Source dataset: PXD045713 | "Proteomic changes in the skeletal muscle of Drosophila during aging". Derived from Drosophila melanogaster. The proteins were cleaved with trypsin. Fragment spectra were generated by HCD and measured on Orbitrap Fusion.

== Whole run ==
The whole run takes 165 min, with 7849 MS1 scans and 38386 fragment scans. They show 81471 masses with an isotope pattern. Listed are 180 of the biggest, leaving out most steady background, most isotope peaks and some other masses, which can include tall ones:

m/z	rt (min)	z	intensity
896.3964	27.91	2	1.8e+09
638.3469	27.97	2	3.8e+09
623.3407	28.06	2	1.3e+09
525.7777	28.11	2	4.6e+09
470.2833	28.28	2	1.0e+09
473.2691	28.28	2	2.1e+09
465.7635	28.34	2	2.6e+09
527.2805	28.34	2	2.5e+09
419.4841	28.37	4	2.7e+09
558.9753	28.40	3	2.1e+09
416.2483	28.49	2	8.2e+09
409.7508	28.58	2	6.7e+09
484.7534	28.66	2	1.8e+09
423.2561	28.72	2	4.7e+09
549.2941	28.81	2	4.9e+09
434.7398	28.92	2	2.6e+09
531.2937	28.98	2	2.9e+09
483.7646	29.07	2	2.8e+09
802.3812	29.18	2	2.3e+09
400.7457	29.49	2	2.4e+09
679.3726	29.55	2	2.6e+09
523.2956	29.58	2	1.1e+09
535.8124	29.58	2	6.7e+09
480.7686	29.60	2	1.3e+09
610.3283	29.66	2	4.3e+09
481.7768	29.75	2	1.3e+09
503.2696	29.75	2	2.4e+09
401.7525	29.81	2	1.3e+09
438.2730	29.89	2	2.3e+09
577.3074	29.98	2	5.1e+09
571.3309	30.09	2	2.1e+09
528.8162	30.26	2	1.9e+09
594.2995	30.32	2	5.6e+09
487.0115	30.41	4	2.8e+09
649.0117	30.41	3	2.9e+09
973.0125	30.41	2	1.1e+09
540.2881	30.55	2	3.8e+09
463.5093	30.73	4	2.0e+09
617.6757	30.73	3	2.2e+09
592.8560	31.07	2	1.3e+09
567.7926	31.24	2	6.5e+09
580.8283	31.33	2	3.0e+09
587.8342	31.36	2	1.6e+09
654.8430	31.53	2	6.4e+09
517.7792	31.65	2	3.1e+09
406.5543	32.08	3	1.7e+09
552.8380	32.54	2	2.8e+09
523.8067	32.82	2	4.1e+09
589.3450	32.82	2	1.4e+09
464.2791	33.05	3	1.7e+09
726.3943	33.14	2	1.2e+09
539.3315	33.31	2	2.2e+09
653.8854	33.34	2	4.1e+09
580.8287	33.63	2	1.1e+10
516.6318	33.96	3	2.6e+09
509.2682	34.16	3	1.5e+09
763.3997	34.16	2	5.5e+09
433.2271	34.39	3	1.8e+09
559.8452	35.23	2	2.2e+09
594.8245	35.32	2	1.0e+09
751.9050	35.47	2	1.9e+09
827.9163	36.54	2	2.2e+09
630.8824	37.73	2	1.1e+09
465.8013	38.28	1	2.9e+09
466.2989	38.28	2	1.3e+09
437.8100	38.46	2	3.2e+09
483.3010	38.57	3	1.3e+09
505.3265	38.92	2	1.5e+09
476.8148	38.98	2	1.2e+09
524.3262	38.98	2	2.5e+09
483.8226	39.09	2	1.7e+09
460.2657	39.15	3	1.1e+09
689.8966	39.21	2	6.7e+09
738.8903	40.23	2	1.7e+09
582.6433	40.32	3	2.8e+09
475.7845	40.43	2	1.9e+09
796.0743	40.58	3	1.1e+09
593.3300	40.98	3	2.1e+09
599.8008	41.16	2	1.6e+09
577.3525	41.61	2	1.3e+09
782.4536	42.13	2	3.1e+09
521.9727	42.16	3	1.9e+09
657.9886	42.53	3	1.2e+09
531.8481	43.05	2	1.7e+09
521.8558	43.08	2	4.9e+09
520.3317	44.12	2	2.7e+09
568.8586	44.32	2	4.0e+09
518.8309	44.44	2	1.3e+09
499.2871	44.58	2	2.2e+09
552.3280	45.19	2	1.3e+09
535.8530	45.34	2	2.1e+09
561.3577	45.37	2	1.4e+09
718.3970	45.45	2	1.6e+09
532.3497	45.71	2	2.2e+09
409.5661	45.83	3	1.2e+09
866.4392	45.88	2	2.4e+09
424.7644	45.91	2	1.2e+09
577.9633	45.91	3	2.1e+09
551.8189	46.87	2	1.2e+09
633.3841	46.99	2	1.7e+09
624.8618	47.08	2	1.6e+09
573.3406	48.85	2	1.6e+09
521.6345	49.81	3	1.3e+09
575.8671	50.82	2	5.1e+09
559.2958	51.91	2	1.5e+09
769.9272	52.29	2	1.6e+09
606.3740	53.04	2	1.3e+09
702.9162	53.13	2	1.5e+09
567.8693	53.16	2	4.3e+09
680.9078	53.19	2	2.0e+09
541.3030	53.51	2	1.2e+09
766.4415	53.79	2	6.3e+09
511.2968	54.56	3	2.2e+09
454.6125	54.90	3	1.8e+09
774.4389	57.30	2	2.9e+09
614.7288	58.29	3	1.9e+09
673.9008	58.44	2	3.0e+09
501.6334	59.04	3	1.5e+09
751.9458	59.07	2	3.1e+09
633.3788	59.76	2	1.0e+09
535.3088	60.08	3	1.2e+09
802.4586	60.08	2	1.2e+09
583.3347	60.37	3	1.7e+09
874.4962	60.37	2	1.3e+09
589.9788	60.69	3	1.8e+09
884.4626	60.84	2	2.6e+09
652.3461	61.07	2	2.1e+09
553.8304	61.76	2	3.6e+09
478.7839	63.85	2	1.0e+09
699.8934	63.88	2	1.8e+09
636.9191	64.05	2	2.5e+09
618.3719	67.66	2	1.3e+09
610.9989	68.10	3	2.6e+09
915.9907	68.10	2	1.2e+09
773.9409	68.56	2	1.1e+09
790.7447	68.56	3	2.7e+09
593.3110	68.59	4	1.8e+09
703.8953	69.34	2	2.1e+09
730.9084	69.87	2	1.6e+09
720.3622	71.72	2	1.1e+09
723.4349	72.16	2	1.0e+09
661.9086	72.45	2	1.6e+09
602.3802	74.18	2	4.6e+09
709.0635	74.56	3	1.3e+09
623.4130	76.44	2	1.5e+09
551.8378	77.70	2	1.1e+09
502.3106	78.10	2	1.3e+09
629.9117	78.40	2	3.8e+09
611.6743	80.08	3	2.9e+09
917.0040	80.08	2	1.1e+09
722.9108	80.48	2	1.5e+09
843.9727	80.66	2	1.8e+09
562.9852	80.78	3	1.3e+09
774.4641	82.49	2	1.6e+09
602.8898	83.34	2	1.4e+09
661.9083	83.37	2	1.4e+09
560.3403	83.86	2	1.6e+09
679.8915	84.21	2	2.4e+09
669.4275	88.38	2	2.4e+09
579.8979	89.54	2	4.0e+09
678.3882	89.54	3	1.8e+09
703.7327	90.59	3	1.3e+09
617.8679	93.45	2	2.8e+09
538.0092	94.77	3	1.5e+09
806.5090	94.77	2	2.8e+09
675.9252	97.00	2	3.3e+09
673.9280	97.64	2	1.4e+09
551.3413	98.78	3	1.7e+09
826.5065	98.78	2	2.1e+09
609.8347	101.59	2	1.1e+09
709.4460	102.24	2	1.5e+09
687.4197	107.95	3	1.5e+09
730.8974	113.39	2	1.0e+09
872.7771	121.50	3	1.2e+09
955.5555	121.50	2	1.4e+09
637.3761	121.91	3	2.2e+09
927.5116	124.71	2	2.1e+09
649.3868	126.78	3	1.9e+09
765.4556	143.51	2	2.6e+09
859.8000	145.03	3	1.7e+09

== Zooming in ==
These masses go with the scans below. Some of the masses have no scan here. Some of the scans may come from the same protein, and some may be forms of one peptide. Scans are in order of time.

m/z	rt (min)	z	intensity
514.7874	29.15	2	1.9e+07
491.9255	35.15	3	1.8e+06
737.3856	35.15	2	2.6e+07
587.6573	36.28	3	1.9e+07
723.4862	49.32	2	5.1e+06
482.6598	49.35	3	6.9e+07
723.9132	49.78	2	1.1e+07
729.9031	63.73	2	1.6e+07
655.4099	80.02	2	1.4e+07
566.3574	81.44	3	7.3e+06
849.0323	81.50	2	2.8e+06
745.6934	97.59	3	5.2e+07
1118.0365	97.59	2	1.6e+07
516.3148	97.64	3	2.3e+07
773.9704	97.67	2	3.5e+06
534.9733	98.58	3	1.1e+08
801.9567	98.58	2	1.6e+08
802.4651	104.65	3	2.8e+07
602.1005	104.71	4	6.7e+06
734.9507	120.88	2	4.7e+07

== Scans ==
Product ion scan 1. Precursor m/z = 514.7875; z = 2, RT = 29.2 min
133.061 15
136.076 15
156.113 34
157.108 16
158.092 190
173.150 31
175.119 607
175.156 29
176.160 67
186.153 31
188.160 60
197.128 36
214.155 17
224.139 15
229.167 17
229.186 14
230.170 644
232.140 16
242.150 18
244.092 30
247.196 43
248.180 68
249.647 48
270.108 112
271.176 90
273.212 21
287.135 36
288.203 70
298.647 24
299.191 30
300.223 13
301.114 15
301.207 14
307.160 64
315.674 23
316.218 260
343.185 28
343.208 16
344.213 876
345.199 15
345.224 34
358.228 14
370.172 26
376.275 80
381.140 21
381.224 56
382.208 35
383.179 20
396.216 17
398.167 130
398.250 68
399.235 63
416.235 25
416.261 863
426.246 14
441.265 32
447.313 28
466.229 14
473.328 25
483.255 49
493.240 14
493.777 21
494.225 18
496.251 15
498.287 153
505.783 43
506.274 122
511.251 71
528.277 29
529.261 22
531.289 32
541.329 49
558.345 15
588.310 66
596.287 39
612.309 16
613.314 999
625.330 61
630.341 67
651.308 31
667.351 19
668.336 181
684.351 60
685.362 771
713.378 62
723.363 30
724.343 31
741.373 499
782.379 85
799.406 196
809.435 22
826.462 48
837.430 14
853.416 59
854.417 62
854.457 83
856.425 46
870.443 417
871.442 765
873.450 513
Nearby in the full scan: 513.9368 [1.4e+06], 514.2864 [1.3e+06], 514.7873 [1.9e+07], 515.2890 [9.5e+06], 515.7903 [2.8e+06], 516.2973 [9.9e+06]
Annotated peaks:
- y1, 175.12
- y2, 288.20
- y3, 416.26
- y4, 531.29
- y5, 588.31
- y6, 685.36
- y6²⁺, 343.19
- b1, 344.21
- b2, 441.27
- b3, 498.29
- b4, 613.31
- b5, 741.37
- b6, 854.46
- y1-H2O, 157.11
- y1-NH3, 158.09
- y2-NH3, 271.18
- y3-H2O, 398.25
- y3-NH3, 399.24
- y6-H2O, 667.35
- y6-NH3, 668.34
- b4-NH3, 596.29
- b5-H2O, 723.36
- b5-NH3, 724.34
- b6-NH3, 837.43
- a1, 316.22
- a5, 713.38
- a6, 826.46
- precursor-H2O²⁺, 505.78
- precursor-NH3²⁺, 506.27
- QL-CO internal, 214.16
- QL internal, 242.15
- DQ internal, 244.09
- PGD internal, 270.11
- GDQ internal, 301.11
- PGDQ internal, 398.17
- PGDQL internal, 511.25
- whole tag, 230.17
Rank 1: (tmt)-NPGDQLR [very strong, 99%]
From: IP06402p (Dmel\CG10581, Q9VP84)

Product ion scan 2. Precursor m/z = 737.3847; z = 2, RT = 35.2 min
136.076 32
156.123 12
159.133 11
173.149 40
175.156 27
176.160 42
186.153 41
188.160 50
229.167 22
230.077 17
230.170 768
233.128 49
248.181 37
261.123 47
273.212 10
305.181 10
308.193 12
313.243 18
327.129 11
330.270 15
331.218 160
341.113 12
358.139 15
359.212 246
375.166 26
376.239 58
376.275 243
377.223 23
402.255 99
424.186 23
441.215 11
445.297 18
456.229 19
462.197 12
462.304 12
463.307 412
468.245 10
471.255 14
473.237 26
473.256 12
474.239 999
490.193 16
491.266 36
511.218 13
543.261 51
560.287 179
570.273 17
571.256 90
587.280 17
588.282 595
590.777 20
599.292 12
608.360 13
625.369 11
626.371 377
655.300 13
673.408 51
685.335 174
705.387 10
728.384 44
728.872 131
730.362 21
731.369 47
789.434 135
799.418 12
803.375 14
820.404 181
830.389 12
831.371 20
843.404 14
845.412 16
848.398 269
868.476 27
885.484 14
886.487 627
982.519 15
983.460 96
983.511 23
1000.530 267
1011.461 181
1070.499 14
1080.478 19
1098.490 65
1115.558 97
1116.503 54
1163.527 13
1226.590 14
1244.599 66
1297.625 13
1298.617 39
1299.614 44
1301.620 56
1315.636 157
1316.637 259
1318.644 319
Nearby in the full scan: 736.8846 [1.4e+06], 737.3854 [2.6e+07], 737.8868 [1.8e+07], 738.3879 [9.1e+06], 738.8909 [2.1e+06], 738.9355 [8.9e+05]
Annotated peaks:
- y1, 376.28
- y2, 463.31
- y3, 626.37
- y4, 789.43
- y5, 886.49
- y6, 1000.53
- y7, 1115.56
- b1, 359.21
- b2, 474.24
- b3, 588.28
- b4, 685.34
- b5, 848.40
- b6, 1011.46
- b7, 1098.49
- y2-H2O, 445.30
- y3-H2O, 608.36
- y5-H2O, 868.48
- y6-H2O, 982.52
- y6-NH3, 983.51
- b2-H2O, 456.23
- b3-H2O, 570.27
- b3-NH3, 571.26
- b5-H2O, 830.39
- b5-NH3, 831.37
- b7-H2O, 1080.48
- a1, 331.22
- a3, 560.29
- a5, 820.40
- a6, 983.46
- a7, 1070.50
- precursor-H2O²⁺, 728.38
- precursor-NH3²⁺, 728.87
- DN internal, 230.08
- PY-CO internal, 233.13
- PY internal, 261.12
- DNP internal, 327.13
- NPY internal, 375.17
- PYY internal, 424.19
- DNPY internal, 490.19
- PYYS internal, 511.22
- immonium Y, 136.08
- whole tag, 230.17
Rank 1: (tmt)-EDNPYYSK(tmt) [very strong, 99%]
From: RE28913p (anon2A5, Q9VES8)

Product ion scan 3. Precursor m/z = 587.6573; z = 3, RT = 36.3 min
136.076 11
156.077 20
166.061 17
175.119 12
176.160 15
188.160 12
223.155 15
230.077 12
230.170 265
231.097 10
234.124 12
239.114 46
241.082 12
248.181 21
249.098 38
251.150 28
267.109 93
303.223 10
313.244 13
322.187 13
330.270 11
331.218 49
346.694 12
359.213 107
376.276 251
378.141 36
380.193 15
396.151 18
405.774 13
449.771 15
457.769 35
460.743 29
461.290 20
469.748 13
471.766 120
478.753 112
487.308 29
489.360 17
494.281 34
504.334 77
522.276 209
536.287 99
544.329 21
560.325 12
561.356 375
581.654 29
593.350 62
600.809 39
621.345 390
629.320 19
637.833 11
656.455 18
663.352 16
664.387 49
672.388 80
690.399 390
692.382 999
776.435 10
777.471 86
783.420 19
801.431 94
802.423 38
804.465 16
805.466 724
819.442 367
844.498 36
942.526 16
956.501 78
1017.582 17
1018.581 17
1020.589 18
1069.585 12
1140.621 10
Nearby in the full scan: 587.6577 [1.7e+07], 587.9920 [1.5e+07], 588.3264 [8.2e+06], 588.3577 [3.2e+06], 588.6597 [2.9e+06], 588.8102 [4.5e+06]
Annotated peaks:
- y1, 376.28
- y2, 504.33
- y3, 561.36
- y4, 690.40
- y5, 819.44
- y6, 956.50
- y6²⁺, 478.75
- y7, 1069.59
- y8, 1140.62
- b1, 359.21
- b2, 522.28
- b3, 621.35
- b4, 692.38
- b5, 805.47
- b6, 942.53
- b6²⁺, 471.77
- b7²⁺, 536.29
- b8²⁺, 600.81
- b9²⁺, 629.32
- y2-NH3, 487.31
- y3-NH3, 544.33
- y4-H2O, 672.39
- y5-H2O, 801.43
- y6-H2O²⁺, 469.75
- a1, 331.22
- a2, 494.28
- a3, 593.35
- a4, 664.39
- a5, 777.47
- precursor-H2O³⁺, 581.65
- LH-CO internal, 223.16
- HE-CO internal, 239.11
- HE-H2O internal, 249.10
- LH internal, 251.15
- HE internal, 267.11
- ALH internal, 322.19
- HEE-H2O internal, 378.14
- LHE internal, 380.19
- HEE internal, 396.15
- immonium Y, 136.08
- whole tag, 230.17
Rank 1: (tmt)-EYVALHEEGQK(tmt) [very strong, 99%]
From: UDP glycosyltransferase Dorothy (Ugt36A1, Q9NBD8)

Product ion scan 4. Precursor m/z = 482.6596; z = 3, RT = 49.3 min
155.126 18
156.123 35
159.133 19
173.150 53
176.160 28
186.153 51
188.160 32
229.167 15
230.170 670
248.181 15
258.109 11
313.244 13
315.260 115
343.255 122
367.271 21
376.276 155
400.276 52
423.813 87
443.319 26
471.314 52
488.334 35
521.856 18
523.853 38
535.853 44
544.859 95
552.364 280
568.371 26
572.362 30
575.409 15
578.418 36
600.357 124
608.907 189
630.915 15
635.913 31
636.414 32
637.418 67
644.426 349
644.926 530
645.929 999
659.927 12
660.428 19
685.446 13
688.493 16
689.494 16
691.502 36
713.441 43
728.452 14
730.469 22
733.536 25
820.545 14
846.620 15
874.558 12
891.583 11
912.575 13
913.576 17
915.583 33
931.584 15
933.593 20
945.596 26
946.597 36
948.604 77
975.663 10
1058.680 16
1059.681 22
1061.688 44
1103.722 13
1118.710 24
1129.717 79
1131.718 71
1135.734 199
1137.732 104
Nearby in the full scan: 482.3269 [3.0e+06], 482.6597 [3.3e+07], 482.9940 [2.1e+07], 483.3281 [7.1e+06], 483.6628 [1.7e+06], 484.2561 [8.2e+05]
Annotated peaks:
- y1, 376.28
- y2, 733.54
- y2²⁺, 367.27
- y3, 846.62
- y3²⁺, 423.81
- y4, 975.66
- y4²⁺, 488.33
- y5²⁺, 523.85
- y6, 1103.72
- y6²⁺, 552.36
- b1, 343.26
- b2, 400.28
- b3, 471.31
- b4, 600.36
- b5, 713.44
- b6²⁺, 535.85
- a1, 315.26
- a3, 443.32
- a4, 572.36
- a5, 685.45
- GAE internal, 258.11
- whole tag, 230.17
Rank 1: (tmt)-LGAELK(tmt)K(tmt) [very strong, 99%]
From: Adenylate kinase 2 (Ak2, Q9U915)

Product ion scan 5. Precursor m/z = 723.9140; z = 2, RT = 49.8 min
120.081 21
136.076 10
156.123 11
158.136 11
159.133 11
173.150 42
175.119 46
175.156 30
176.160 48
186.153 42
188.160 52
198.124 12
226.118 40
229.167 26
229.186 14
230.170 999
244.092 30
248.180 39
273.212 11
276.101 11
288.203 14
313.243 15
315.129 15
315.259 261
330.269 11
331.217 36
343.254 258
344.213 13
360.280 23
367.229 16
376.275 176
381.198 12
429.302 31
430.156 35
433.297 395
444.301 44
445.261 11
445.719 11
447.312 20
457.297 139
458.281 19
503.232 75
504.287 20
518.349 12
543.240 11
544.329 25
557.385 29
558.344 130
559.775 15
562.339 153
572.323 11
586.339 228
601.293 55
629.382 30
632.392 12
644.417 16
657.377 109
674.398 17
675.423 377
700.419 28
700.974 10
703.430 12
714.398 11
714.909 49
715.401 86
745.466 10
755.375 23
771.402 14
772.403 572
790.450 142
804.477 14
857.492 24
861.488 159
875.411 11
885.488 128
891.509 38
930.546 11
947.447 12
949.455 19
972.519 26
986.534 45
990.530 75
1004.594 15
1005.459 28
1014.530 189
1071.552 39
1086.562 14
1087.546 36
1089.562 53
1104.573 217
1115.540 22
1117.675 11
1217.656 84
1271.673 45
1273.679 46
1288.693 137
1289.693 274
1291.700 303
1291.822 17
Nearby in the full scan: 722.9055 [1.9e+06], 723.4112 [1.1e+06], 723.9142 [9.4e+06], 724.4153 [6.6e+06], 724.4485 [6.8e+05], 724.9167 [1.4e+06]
Annotated peaks:
- y1, 376.28
- y2, 433.30
- y3, 562.34
- y4, 675.42
- y5, 790.45
- y6, 861.49
- y7, 990.53
- y8, 1104.57
- b1, 343.25
- b2, 457.30
- b3, 586.34
- b4, 657.38
- b5, 772.40
- b6, 885.49
- b7, 1014.53
- b8, 1071.55
- y3-H2O, 544.33
- y7-H2O, 972.52
- y8-H2O, 1086.56
- y8-NH3, 1087.55
- b5-NH3, 755.38
- a1, 315.26
- a2, 429.30
- a3, 558.34
- a4, 629.38
- a6, 857.49
- a7, 986.53
- precursor-H2O²⁺, 714.91
- precursor-NH3²⁺, 715.40
- NE internal, 244.09
- NEA internal, 315.13
- NEAD internal, 430.16
- whole tag, 230.17
Rank 1: (tmt)-INEADLEGK(tmt) [very strong, 99%]
From: U4/U6.U5 small nuclear ribonucleoprotein 27 kDa protein (ytr, Q8I7W6)

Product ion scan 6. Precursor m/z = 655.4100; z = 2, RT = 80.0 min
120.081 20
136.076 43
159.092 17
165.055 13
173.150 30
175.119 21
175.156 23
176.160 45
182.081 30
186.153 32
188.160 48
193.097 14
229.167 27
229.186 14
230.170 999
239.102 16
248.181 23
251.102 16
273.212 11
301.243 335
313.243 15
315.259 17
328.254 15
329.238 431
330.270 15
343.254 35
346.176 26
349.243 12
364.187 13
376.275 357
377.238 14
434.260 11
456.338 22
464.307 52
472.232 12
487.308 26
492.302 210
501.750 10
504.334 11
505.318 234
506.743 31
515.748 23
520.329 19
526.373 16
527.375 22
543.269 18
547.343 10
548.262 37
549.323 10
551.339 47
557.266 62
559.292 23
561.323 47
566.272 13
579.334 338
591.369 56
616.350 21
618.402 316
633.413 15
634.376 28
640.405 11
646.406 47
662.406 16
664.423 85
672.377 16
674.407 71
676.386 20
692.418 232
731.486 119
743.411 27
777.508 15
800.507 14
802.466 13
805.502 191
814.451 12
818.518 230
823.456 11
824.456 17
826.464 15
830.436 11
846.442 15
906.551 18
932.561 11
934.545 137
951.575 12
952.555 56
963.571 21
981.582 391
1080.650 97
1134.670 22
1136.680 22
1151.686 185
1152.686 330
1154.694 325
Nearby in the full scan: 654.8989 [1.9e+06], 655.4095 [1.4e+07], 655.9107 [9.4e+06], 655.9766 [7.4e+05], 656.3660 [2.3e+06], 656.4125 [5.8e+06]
Annotated peaks:
- y1, 376.28
- y2, 505.32
- y3, 618.40
- y4, 731.49
- y5, 818.52
- y6, 981.58
- b1, 329.24
- b2, 492.30
- b3, 579.33
- b4, 692.42
- b5, 805.50
- b6, 934.55
- y2-H2O, 487.31
- y5-H2O, 800.51
- y6-H2O, 963.57
- b3-H2O, 561.32
- b4-H2O, 674.41
- a1, 301.24
- a2, 464.31
- a3, 551.34
- a4, 664.42
- a5, 777.51
- a6, 906.55
- precursor-H2O²⁺, 646.41
- YS internal, 251.10
- YSI-H2O internal, 346.18
- YSI internal, 364.19
- immonium Y, 136.08
- whole tag, 230.17
Rank 1: (tmt)-VYSILEK(tmt) [very strong, 99%]
From: QKR58E-1 (qkr58E-1, O44435)
Likely also present: (tmt)-FGLELGSK(tmt) (2+), giving b2 434.26, y3 520.33, b3 547.34, y4 633.41, b4 676.39, y7 932.56

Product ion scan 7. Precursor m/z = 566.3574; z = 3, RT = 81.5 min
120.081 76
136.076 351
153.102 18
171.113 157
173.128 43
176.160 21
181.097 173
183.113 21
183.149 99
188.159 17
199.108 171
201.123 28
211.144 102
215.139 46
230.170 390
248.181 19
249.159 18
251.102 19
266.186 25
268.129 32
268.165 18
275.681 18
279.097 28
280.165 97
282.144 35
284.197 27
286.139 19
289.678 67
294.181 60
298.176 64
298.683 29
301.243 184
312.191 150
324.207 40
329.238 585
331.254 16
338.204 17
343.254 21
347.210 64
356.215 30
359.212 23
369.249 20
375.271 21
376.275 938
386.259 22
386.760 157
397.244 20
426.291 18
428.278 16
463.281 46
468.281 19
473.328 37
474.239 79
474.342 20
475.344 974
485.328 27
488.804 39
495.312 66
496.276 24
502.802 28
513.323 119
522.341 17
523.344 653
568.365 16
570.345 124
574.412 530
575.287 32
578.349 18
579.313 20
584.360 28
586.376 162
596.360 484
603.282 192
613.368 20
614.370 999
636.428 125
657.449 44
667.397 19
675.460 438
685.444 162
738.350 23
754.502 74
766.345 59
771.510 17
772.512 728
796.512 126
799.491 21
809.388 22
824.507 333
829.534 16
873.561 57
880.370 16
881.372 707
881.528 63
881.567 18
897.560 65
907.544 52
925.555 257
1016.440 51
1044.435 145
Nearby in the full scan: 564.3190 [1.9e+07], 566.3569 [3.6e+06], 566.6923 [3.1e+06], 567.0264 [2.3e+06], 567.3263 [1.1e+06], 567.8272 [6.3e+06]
Annotated peaks:
- y1, 376.28
- y2, 475.34
- y3, 574.41
- y4, 675.46
- y5, 772.51
- y5²⁺, 386.76
- y6, 873.56
- b1, 329.24
- b2, 426.29
- b3, 513.32
- b4, 614.37
- b6, 824.51
- b7, 925.56
- y4-H2O, 657.45
- y5-H2O, 754.50
- y6-H2O²⁺, 428.28
- y9-NH3²⁺, 584.36
- b3-H2O, 495.31
- b4-H2O, 596.36
- b7-H2O, 907.54
- a1, 301.24
- a3, 485.33
- a4, 586.38
- a6, 796.51
- a7, 897.56
- TP-CO internal, 171.11
- TV-CO internal, 173.13
- TP-H2O internal, 181.10
- TV-H2O internal, 183.11
- PL-CO internal, 183.15
- TP internal, 199.11
- TV internal, 201.12
- PL internal, 211.14
- LT internal, 215.14
- PST-H2O internal, 268.13
- PTV-H2O internal, 280.17
- PST internal, 286.14
- TPL-H2O internal, 294.18
- PTV internal, 298.18
- TPL internal, 312.19
- PTVV internal, 397.24
- PSTPL internal, 496.28
- whole tag, 230.17
Rank 1: (tmt)-VPSTPLTPTVVK(tmt) [very strong, 99%]
From: protein kinase C (Pkcdelta, Q9VYN1)

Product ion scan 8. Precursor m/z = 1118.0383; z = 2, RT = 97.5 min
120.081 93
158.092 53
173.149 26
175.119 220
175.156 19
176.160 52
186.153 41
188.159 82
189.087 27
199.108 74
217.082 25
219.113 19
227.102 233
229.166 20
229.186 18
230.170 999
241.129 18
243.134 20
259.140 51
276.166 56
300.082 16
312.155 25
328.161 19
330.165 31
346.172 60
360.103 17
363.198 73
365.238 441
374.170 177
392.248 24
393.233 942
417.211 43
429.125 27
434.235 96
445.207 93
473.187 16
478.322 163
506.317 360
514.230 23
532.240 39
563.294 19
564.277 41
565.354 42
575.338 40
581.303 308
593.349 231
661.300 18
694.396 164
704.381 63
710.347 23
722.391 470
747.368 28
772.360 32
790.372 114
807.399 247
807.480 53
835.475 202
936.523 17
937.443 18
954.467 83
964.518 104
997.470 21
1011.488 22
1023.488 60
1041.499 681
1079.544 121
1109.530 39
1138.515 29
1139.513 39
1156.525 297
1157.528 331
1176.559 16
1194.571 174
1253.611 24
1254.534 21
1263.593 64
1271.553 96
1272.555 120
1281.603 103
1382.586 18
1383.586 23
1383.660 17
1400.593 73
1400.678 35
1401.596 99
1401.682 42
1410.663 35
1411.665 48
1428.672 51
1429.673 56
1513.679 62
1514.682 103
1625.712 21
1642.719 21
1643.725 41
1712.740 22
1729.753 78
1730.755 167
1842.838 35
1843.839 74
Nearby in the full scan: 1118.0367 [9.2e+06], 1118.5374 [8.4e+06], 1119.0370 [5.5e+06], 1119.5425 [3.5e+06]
Annotated peaks:
- y1, 175.12
- y2, 276.17
- y3, 363.20
- y4, 434.24
- y5, 581.30
- y6, 710.35
- y7, 807.40
- y8, 954.47
- y9, 1041.50
- y10, 1156.53
- y11, 1271.55
- y12, 1400.59
- y13, 1513.68
- y14, 1642.72
- y15, 1729.75
- y16, 1842.84
- b1, 393.23
- b2, 506.32
- b3, 593.35
- b4, 722.39
- b5, 835.48
- b6, 964.52
- b7, 1079.54
- b8, 1194.57
- b9, 1281.60
- b10, 1428.67
- y1-NH3, 158.09
- y2-NH3, 259.14
- y3-NH3, 346.17
- y4-NH3, 417.21
- y5-H2O, 563.29
- y5-NH3, 564.28
- y7-NH3, 790.37
- y8-NH3, 937.44
- y9-H2O, 1023.49
- y10-H2O, 1138.52
- y11-NH3, 1254.53
- y12-H2O, 1382.59
- y15-NH3, 1712.74
- b3-H2O, 575.34
- b4-H2O, 704.38
- b8-H2O, 1176.56
- b9-H2O, 1263.59
- b10-H2O, 1410.66
- a1, 365.24
- a2, 478.32
- a3, 565.35
- a4, 694.40
- a5, 807.48
- a6, 936.52
- a9, 1253.61
- a10, 1400.68
- precursor-NH3²⁺, 1109.53
- ST internal, 189.09
- PE-CO internal, 199.11
- SE internal, 217.08
- FA internal, 219.11
- PE internal, 227.10
- EI internal, 243.13
- ISE-H2O internal, 312.16
- ISE internal, 330.17
- EDD internal, 360.10
- FPE internal, 374.17
- PEFA internal, 445.21
- IEDD internal, 473.19
- PEFAS internal, 532.24
- immonium F, 120.08
- whole tag, 230.17
- y10-H2O M+1, 1139.51
- y10 M+1, 1157.53
- y11 M+1, 1272.56
- y12-H2O M+1, 1383.59
- y12 M+1, 1401.60
- a10 M+1, 1401.68
- b10-H2O M+1, 1411.67
- b10 M+1, 1429.67
- y13 M+1, 1514.68
- y14 M+1, 1643.73
- y16 M+1, 1843.84
Rank 1: (tmt)-YISEIEDDSFPEFASTR [very strong, 99%]
From: Phosphotransferase (Hex-C, Q9GTU5)

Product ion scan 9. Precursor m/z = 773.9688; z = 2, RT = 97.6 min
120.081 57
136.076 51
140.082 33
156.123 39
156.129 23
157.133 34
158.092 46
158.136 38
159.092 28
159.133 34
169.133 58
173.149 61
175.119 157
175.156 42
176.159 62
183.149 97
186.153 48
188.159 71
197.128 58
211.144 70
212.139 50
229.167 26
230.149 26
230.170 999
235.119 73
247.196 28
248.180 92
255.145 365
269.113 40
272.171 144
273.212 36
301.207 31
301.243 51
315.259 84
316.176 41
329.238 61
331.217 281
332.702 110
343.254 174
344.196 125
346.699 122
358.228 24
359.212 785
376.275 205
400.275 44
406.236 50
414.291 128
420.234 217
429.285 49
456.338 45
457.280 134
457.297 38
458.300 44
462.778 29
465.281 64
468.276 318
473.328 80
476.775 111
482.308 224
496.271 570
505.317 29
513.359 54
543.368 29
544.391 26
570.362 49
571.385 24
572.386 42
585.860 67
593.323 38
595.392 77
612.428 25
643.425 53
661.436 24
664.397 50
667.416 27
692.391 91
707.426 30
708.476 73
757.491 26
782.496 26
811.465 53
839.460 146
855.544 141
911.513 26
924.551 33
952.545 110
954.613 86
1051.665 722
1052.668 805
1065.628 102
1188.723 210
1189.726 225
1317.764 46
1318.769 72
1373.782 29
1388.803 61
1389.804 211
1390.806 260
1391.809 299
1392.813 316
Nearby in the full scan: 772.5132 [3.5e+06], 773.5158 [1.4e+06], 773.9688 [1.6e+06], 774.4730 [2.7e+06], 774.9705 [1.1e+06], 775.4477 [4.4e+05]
Annotated peaks:
- y1, 175.12
- y2, 272.17
- y4, 482.31
- y5, 595.39
- y6, 708.48
- y7, 855.54
- y8, 954.61
- y9, 1051.67
- y10, 1188.72
- b1, 359.21
- b2, 496.27
- b3, 593.32
- b4, 692.39
- b5, 839.46
- b5²⁺, 420.23
- b6, 952.55
- b6²⁺, 476.78
- b7, 1065.63
- y1-NH3, 158.09
- y2-NH3, 255.15
- y4-NH3, 465.28
- a1, 331.22
- a2, 468.28
- a4, 664.40
- a5, 811.47
- a6, 924.55
- PV-CO internal, 169.13
- LP-CO internal, 183.15
- PV internal, 197.13
- LP internal, 211.14
- HP internal, 235.12
- PVF internal, 344.20
- PVFL internal, 457.28
- PVFLL internal, 570.36
- PVFLLP internal, 667.42
- immonium F, 120.08
- whole tag, 230.17
- y9 M+1, 1052.67
- y10 M+1, 1189.73
Rank 1: (tmt)-EHPVFLLPLPR [very strong, 99%]
From: RE28913p (anon2A5, Q9VES8)

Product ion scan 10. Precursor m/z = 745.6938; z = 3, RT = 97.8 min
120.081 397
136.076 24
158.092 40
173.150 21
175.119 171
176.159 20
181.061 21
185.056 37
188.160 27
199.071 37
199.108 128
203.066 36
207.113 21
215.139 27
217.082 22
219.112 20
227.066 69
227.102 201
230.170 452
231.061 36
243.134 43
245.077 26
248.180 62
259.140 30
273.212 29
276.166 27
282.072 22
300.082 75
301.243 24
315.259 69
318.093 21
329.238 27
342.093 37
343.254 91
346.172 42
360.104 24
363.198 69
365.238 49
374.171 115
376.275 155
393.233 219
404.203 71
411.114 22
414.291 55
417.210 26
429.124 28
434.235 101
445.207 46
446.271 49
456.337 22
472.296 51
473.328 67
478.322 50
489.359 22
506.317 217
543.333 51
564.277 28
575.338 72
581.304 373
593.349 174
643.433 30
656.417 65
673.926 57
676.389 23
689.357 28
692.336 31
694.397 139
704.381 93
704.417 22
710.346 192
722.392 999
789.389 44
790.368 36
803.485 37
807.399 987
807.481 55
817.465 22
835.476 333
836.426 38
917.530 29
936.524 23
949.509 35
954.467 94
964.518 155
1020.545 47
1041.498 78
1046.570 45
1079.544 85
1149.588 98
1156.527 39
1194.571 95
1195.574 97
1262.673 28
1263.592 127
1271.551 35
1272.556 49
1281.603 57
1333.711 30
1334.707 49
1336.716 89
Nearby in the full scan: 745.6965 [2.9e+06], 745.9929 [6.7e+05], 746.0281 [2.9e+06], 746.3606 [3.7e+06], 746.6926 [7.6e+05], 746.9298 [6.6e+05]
Same neutral mass as scan 8, at another charge and at about the same time. Shared peaks include that scan's y4, y5, y6, y7, y8, y9, y10 and y11.
Annotated peaks:
- y1, 175.12
- y2, 276.17
- y3, 363.20
- y4, 434.24
- y5, 581.30
- y6, 710.35
- y7, 807.40
- y7²⁺, 404.20
- y8, 954.47
- y9, 1041.50
- y10, 1156.53
- y11, 1271.55
- b1, 393.23
- b2, 506.32
- b3, 593.35
- b4, 722.39
- b5, 835.48
- b6, 964.52
- b7, 1079.54
- b8, 1194.57
- b9, 1281.60
- y1-NH3, 158.09
- y2-NH3, 259.14
- y3-NH3, 346.17
- y4-NH3, 417.21
- y5-NH3, 564.28
- y6-H2O, 692.34
- y7-H2O, 789.39
- y7-NH3, 790.37
- b3-H2O, 575.34
- b4-H2O, 704.38
- b5-H2O, 817.47
- b9-H2O, 1263.59
- a1, 365.24
- a2, 478.32
- a4, 694.40
- a5, 807.48
- a6, 936.52
- DS-H2O internal, 185.06
- SE-H2O internal, 199.07
- PE-CO internal, 199.11
- DS internal, 203.07
- EI-CO internal, 215.14
- SE internal, 217.08
- FA internal, 219.11
- ED-H2O internal, 227.07
- PE internal, 227.10
- DD internal, 231.06
- EI internal, 243.13
- ED internal, 245.08
- DDS-H2O internal, 300.08
- DDS internal, 318.09
- EDD-H2O internal, 342.09
- EDD internal, 360.10
- FPE internal, 374.17
- PEFA internal, 445.21
- immonium F, 120.08
- immonium Y, 136.08
- whole tag, 230.17
- b8 M+1, 1195.57
- y11 M+1, 1272.56
Rank 1: (tmt)-YISEIEDDSFPEFASTR [very strong, 99%]
From: Phosphotransferase (Hex-C, Q9GTU5)

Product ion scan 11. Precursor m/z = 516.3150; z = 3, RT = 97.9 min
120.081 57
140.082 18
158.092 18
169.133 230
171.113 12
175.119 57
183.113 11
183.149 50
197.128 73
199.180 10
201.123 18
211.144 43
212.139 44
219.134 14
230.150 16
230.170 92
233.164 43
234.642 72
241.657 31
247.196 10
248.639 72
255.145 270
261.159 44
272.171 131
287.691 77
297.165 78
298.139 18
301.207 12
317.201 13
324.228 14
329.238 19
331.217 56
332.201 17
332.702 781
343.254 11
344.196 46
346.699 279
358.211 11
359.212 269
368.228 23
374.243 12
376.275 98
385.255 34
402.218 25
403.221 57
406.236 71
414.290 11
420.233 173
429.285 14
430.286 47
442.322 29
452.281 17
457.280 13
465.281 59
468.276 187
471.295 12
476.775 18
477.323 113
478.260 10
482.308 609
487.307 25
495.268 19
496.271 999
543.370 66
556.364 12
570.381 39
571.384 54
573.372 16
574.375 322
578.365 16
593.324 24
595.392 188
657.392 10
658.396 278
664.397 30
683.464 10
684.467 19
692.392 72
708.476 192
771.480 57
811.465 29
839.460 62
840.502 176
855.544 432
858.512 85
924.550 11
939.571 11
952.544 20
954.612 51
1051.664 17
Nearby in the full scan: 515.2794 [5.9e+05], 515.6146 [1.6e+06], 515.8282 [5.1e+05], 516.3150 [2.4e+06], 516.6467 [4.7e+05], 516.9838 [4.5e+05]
Same neutral mass as scan 9, at another charge and at about the same time. Shared peaks include scan 9's y1, y2, y4, y5, y6, y7, y8 and y9.
Annotated peaks:
- y1, 175.12
- y2, 272.17
- y3, 385.26
- y4, 482.31
- y4²⁺, 241.66
- y5, 595.39
- y6, 708.48
- y7, 855.54
- y8, 954.61
- y9, 1051.66
- b1, 359.21
- b2, 496.27
- b2²⁺, 248.64
- b3, 593.32
- b3²⁺, 297.17
- b4, 692.39
- b4²⁺, 346.70
- b5, 839.46
- b5²⁺, 420.23
- b6, 952.54
- b6²⁺, 476.78
- y1-NH3, 158.09
- y2-NH3, 255.15
- y3-NH3, 368.23
- y4-NH3, 465.28
- y5-NH3, 578.37
- b2-H2O, 478.26
- a1, 331.22
- a2, 468.28
- a4, 664.40
- a5, 811.47
- a6, 924.55
- PV-CO internal, 169.13
- LP-CO internal, 183.15
- PV internal, 197.13
- LP internal, 211.14
- FL-CO internal, 233.16
- FL internal, 261.16
- LLP internal, 324.23
- PVF internal, 344.20
- FLL internal, 374.24
- PVFL internal, 457.28
- FLLP internal, 471.30
- immonium F, 120.08
- whole tag, 230.17
Rank 1: (tmt)-EHPVFLLPLPR [very strong, 99%]
From: RE28913p (anon2A5, Q9VES8)

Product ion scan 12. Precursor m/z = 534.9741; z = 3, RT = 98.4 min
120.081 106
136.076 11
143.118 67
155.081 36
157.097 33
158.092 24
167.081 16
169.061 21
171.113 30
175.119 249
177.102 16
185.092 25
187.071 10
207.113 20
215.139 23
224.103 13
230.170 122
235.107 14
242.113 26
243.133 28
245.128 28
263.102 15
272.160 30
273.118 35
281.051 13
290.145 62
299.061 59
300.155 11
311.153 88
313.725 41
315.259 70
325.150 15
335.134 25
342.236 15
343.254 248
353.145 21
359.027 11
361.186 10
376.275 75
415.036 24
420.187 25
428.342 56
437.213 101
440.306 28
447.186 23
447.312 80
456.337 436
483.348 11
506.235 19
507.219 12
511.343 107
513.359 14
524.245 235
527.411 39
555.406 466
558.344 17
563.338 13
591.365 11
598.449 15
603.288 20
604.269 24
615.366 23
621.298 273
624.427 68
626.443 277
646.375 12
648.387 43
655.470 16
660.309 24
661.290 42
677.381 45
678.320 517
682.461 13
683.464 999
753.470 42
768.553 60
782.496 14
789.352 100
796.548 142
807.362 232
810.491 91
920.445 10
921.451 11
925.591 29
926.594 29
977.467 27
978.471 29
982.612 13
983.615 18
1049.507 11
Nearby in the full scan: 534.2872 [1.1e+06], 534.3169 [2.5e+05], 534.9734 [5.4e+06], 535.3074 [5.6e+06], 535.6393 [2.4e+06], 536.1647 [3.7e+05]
Annotated peaks:
- y1, 175.12
- y2, 290.15
- y3, 437.21
- y4, 524.25
- y5, 621.30
- y5²⁺, 311.15
- y6, 678.32
- y7, 807.36
- y8, 920.45
- y9, 977.47
- b1, 343.25
- b2, 456.34
- b3, 555.41
- b4, 626.44
- b5, 683.46
- b6, 796.55
- b7, 925.59
- b8, 982.61
- y1-NH3, 158.09
- y2-NH3, 273.12
- y3-NH3, 420.19
- y4-H2O, 506.24
- y4-NH3, 507.22
- y5-H2O, 603.29
- y5-NH3, 604.27
- y6-H2O, 660.31
- y6-NH3, 661.29
- y7-H2O, 789.35
- a1, 315.26
- a2, 428.34
- a3, 527.41
- a4, 598.45
- a5, 655.47
- a6, 768.55
- VA-CO internal, 143.12
- GP internal, 155.08
- PS-CO internal, 157.10
- PS-H2O internal, 167.08
- EG-H2O internal, 169.06
- VA internal, 171.11
- PS internal, 185.09
- EG internal, 187.07
- SF-CO internal, 207.11
- LE-CO internal, 215.14
- GPS-H2O internal, 224.10
- SF internal, 235.11
- GPS internal, 242.11
- LE internal, 243.13
- FD internal, 263.10
- GLE internal, 300.16
- PSFD internal, 447.19
- immonium F, 120.08
- whole tag, 230.17
- y8 M+1, 921.45
- b7 M+1, 926.59
- y9 M+1, 978.47
Rank 1: (tmt)-LIVAGLEGPSFDR [very strong, 99%]
From: TA01584p (CG31205, A9UNE3)

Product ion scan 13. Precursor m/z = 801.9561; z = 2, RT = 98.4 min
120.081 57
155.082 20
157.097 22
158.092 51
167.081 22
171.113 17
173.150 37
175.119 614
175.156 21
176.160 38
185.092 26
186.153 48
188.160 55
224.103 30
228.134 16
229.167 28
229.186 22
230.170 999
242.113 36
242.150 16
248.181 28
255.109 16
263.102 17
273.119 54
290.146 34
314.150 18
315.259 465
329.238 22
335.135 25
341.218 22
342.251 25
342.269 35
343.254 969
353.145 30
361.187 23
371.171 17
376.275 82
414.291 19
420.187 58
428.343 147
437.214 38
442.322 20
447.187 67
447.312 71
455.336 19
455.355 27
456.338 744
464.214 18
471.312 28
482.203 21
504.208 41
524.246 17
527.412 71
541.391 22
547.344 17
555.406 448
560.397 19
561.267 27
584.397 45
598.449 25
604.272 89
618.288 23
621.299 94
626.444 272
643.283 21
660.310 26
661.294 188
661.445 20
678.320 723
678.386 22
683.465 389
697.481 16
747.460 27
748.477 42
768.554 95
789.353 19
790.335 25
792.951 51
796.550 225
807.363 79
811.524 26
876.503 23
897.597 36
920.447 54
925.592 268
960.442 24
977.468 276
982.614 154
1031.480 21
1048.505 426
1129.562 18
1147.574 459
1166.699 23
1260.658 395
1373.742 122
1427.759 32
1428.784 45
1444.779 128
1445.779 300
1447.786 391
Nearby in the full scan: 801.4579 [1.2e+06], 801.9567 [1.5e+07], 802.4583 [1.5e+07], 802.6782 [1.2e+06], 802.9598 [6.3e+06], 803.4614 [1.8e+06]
The same neutral mass as scan 12, at another charge and at about the same time. The peaks in common include scan 12's y2, y3, y4, y5, y6, y7, y8 and y9.
Annotated peaks:
- y1, 175.12
- y2, 290.15
- y3, 437.21
- y4, 524.25
- y5, 621.30
- y6, 678.32
- y7, 807.36
- y8, 920.45
- y9, 977.47
- y10, 1048.51
- y11, 1147.57
- y12, 1260.66
- b1, 343.25
- b2, 456.34
- b3, 555.41
- b4, 626.44
- b5, 683.47
- b6, 796.55
- b7, 925.59
- b8, 982.61
- b10, 1166.70
- b12, 1428.78
- y1-NH3, 158.09
- y2-NH3, 273.12
- y3-NH3, 420.19
- y5-NH3, 604.27
- y6-H2O, 660.31
- y6-NH3, 661.29
- y7-H2O, 789.35
- y7-NH3, 790.34
- y9-NH3, 960.44
- y10-NH3, 1031.48
- y11-H2O, 1129.56
- a1, 315.26
- a2, 428.34
- a3, 527.41
- a4, 598.45
- a6, 768.55
- a7, 897.60
- precursor-H2O²⁺, 792.95
- GP internal, 155.08
- PS-CO internal, 157.10
- PS-H2O internal, 167.08
- VA internal, 171.11
- PS internal, 185.09
- GPS-H2O internal, 224.10
- VAG internal, 228.13
- GPS internal, 242.11
- AGL internal, 242.15
- FD internal, 263.10
- IVAG internal, 341.22
- PSFD internal, 447.19
- immonium F, 120.08
- whole tag, 230.17
Rank 1: (tmt)-LIVAGLEGPSFDR [very strong, 99%]
From: TA01584p (CG31205, A9UNE3)

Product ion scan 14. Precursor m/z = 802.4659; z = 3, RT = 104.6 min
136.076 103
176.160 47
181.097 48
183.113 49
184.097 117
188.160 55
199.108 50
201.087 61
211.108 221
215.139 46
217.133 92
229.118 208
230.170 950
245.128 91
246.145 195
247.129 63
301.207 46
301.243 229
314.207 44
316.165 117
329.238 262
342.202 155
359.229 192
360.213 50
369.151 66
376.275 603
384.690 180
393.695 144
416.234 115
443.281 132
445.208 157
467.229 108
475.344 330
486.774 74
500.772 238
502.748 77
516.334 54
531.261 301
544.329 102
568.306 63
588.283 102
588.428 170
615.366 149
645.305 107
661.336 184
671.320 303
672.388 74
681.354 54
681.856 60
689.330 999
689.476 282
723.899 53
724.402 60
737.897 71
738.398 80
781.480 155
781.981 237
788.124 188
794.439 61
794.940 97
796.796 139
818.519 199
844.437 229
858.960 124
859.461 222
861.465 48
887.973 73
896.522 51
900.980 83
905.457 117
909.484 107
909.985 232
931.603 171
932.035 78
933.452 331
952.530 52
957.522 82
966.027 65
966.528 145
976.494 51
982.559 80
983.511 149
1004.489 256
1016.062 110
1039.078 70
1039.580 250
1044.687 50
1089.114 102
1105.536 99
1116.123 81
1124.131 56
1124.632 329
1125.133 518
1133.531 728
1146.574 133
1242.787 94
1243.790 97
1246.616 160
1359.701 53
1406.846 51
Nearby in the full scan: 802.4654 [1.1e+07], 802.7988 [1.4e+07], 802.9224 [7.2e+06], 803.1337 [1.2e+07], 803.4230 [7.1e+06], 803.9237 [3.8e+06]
Annotated peaks:
- y1, 376.28
- y2, 475.34
- y3, 588.43
- y4, 689.48
- y5, 818.52
- y6, 931.60
- y7, 1044.69
- y9, 1242.79
- y11²⁺, 781.48
- y17²⁺, 1039.08
- b1, 329.24
- b2, 443.28
- b3, 544.33
- b4, 615.37
- b5, 672.39
- b7, 844.44
- b8²⁺, 500.77
- b11²⁺, 681.35
- b12²⁺, 737.90
- b13²⁺, 794.44
- b14²⁺, 858.96
- b15²⁺, 909.48
- b16²⁺, 966.03
- b8-NH3, 983.51
- b9-NH3, 1146.57
- a1, 301.24
- a3, 516.33
- precursor-NH3³⁺, 796.80
- TLV internal, 314.21
- immonium Y, 136.08
- whole tag, 230.17
- b11²⁺ M+1, 681.86
- b12²⁺ M+1, 738.40
- y11²⁺ M+1, 781.98
- b13²⁺ M+1, 794.94
- b14²⁺ M+1, 859.46
- b15²⁺ M+1, 909.99
- b16²⁺ M+1, 966.53
- y9 M+1, 1243.79
Rank 1: (tmt)-VNTAGGDRYPTILETLVK(tmt) [very strong, 99%]
From: Mitochondrial coenzyme A transporter SLC25A42 (DPCoAC, Q9VDL7)

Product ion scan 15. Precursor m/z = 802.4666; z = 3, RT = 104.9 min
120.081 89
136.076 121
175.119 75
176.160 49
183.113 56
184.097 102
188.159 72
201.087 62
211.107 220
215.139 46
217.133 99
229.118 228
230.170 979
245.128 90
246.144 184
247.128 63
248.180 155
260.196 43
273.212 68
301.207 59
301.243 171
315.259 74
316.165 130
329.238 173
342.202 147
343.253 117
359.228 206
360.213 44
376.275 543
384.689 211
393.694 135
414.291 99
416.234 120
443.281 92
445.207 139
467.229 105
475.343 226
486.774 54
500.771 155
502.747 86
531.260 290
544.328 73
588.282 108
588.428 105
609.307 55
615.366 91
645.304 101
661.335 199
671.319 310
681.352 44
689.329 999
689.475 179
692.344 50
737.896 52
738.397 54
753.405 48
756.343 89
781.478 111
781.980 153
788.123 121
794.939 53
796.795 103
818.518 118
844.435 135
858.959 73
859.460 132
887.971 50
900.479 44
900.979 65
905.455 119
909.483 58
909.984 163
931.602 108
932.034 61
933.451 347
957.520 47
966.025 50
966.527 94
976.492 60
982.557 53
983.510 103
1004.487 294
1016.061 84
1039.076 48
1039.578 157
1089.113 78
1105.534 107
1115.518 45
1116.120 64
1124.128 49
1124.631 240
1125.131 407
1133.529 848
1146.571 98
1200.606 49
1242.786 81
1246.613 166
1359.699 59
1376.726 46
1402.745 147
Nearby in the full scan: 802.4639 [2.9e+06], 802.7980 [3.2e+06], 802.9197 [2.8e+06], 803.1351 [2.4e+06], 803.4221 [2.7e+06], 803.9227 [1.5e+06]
The same precursor as scan 14 and at about the same time. The peaks in common include scan 14's y2, y3, y4, y5, y6, y9, y11²⁺ and y17²⁺.
Annotated peaks:
- y1, 376.28
- y2, 475.34
- y3, 588.43
- y4, 689.48
- y5, 818.52
- y6, 931.60
- y9, 1242.79
- y11²⁺, 781.48
- y17²⁺, 1039.08
- b1, 329.24
- b2, 443.28
- b3, 544.33
- b4, 615.37
- b7, 844.44
- b8²⁺, 500.77
- b11²⁺, 681.35
- b12²⁺, 737.90
- b14²⁺, 858.96
- b15²⁺, 909.48
- b16²⁺, 966.03
- b8-NH3, 983.51
- b9-NH3, 1146.57
- b15-H2O²⁺, 900.48
- b16-NH3²⁺, 957.52
- a1, 301.24
- precursor-NH3³⁺, 796.80
- immonium Y, 136.08
- whole tag, 230.17
- b12²⁺ M+1, 738.40
- y11²⁺ M+1, 781.98
- b14²⁺ M+1, 859.46
- b15-H2O²⁺ M+1, 900.98
- b16²⁺ M+1, 966.53
Rank 1: (tmt)-VNTAGGDRYPTILETLVK(tmt) [very strong, 99%]
From: Mitochondrial coenzyme A transporter SLC25A42 (DPCoAC, Q9VDL7)

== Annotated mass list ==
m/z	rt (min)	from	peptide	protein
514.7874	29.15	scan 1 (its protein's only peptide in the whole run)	(tmt)-NPGDQLR	IP06402p (Q9VP84) (rests on one peptide)
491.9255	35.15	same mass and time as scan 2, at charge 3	(tmt)-EDNPYYSK(tmt)	anon2A5
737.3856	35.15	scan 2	(tmt)-EDNPYYSK(tmt)	anon2A5
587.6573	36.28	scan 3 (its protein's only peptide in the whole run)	(tmt)-EYVALHEEGQK(tmt)	Ugt36A1 (rests on one peptide)
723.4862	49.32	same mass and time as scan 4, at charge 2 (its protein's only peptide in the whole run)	(tmt)-LGAELK(tmt)K(tmt)	Ak2 (rests on one peptide)
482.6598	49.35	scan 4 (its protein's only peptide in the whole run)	(tmt)-LGAELK(tmt)K(tmt)	Ak2 (rests on one peptide)
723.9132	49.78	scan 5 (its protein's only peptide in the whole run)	(tmt)-INEADLEGK(tmt)	ytr (rests on one peptide)
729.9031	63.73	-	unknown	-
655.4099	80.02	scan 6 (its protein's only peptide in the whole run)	(tmt)-VYSILEK(tmt)	qkr58E-1 (rests on one peptide)
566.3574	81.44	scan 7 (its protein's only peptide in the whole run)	(tmt)-VPSTPLTPTVVK(tmt)	Pkcdelta (rests on one peptide)
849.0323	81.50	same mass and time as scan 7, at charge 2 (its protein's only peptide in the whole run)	(tmt)-VPSTPLTPTVVK(tmt)	Pkcdelta (rests on one peptide)
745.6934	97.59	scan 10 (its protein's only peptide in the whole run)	(tmt)-YISEIEDDSFPEFASTR	Hex-C (rests on one peptide)
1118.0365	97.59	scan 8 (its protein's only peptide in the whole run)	(tmt)-YISEIEDDSFPEFASTR	Hex-C (rests on one peptide)
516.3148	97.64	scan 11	(tmt)-EHPVFLLPLPR	anon2A5
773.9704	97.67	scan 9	(tmt)-EHPVFLLPLPR	anon2A5
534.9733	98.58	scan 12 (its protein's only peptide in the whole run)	(tmt)-LIVAGLEGPSFDR	TA01584p (A9UNE3) (rests on one peptide)
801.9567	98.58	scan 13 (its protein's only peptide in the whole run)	(tmt)-LIVAGLEGPSFDR	TA01584p (A9UNE3) (rests on one peptide)
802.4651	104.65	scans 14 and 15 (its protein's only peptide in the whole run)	(tmt)-VNTAGGDRYPTILETLVK(tmt)	DPCoAC (rests on one peptide)
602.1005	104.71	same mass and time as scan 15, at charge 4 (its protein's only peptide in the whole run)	(tmt)-VNTAGGDRYPTILETLVK(tmt)	DPCoAC (rests on one peptide)
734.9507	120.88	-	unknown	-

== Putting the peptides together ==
- Scans 2, 9 and 11: 2 peptides of RE28913p (anon2A5, Q9VES8). These scans cover residues 40-47 and 156-166 of its 278 residues.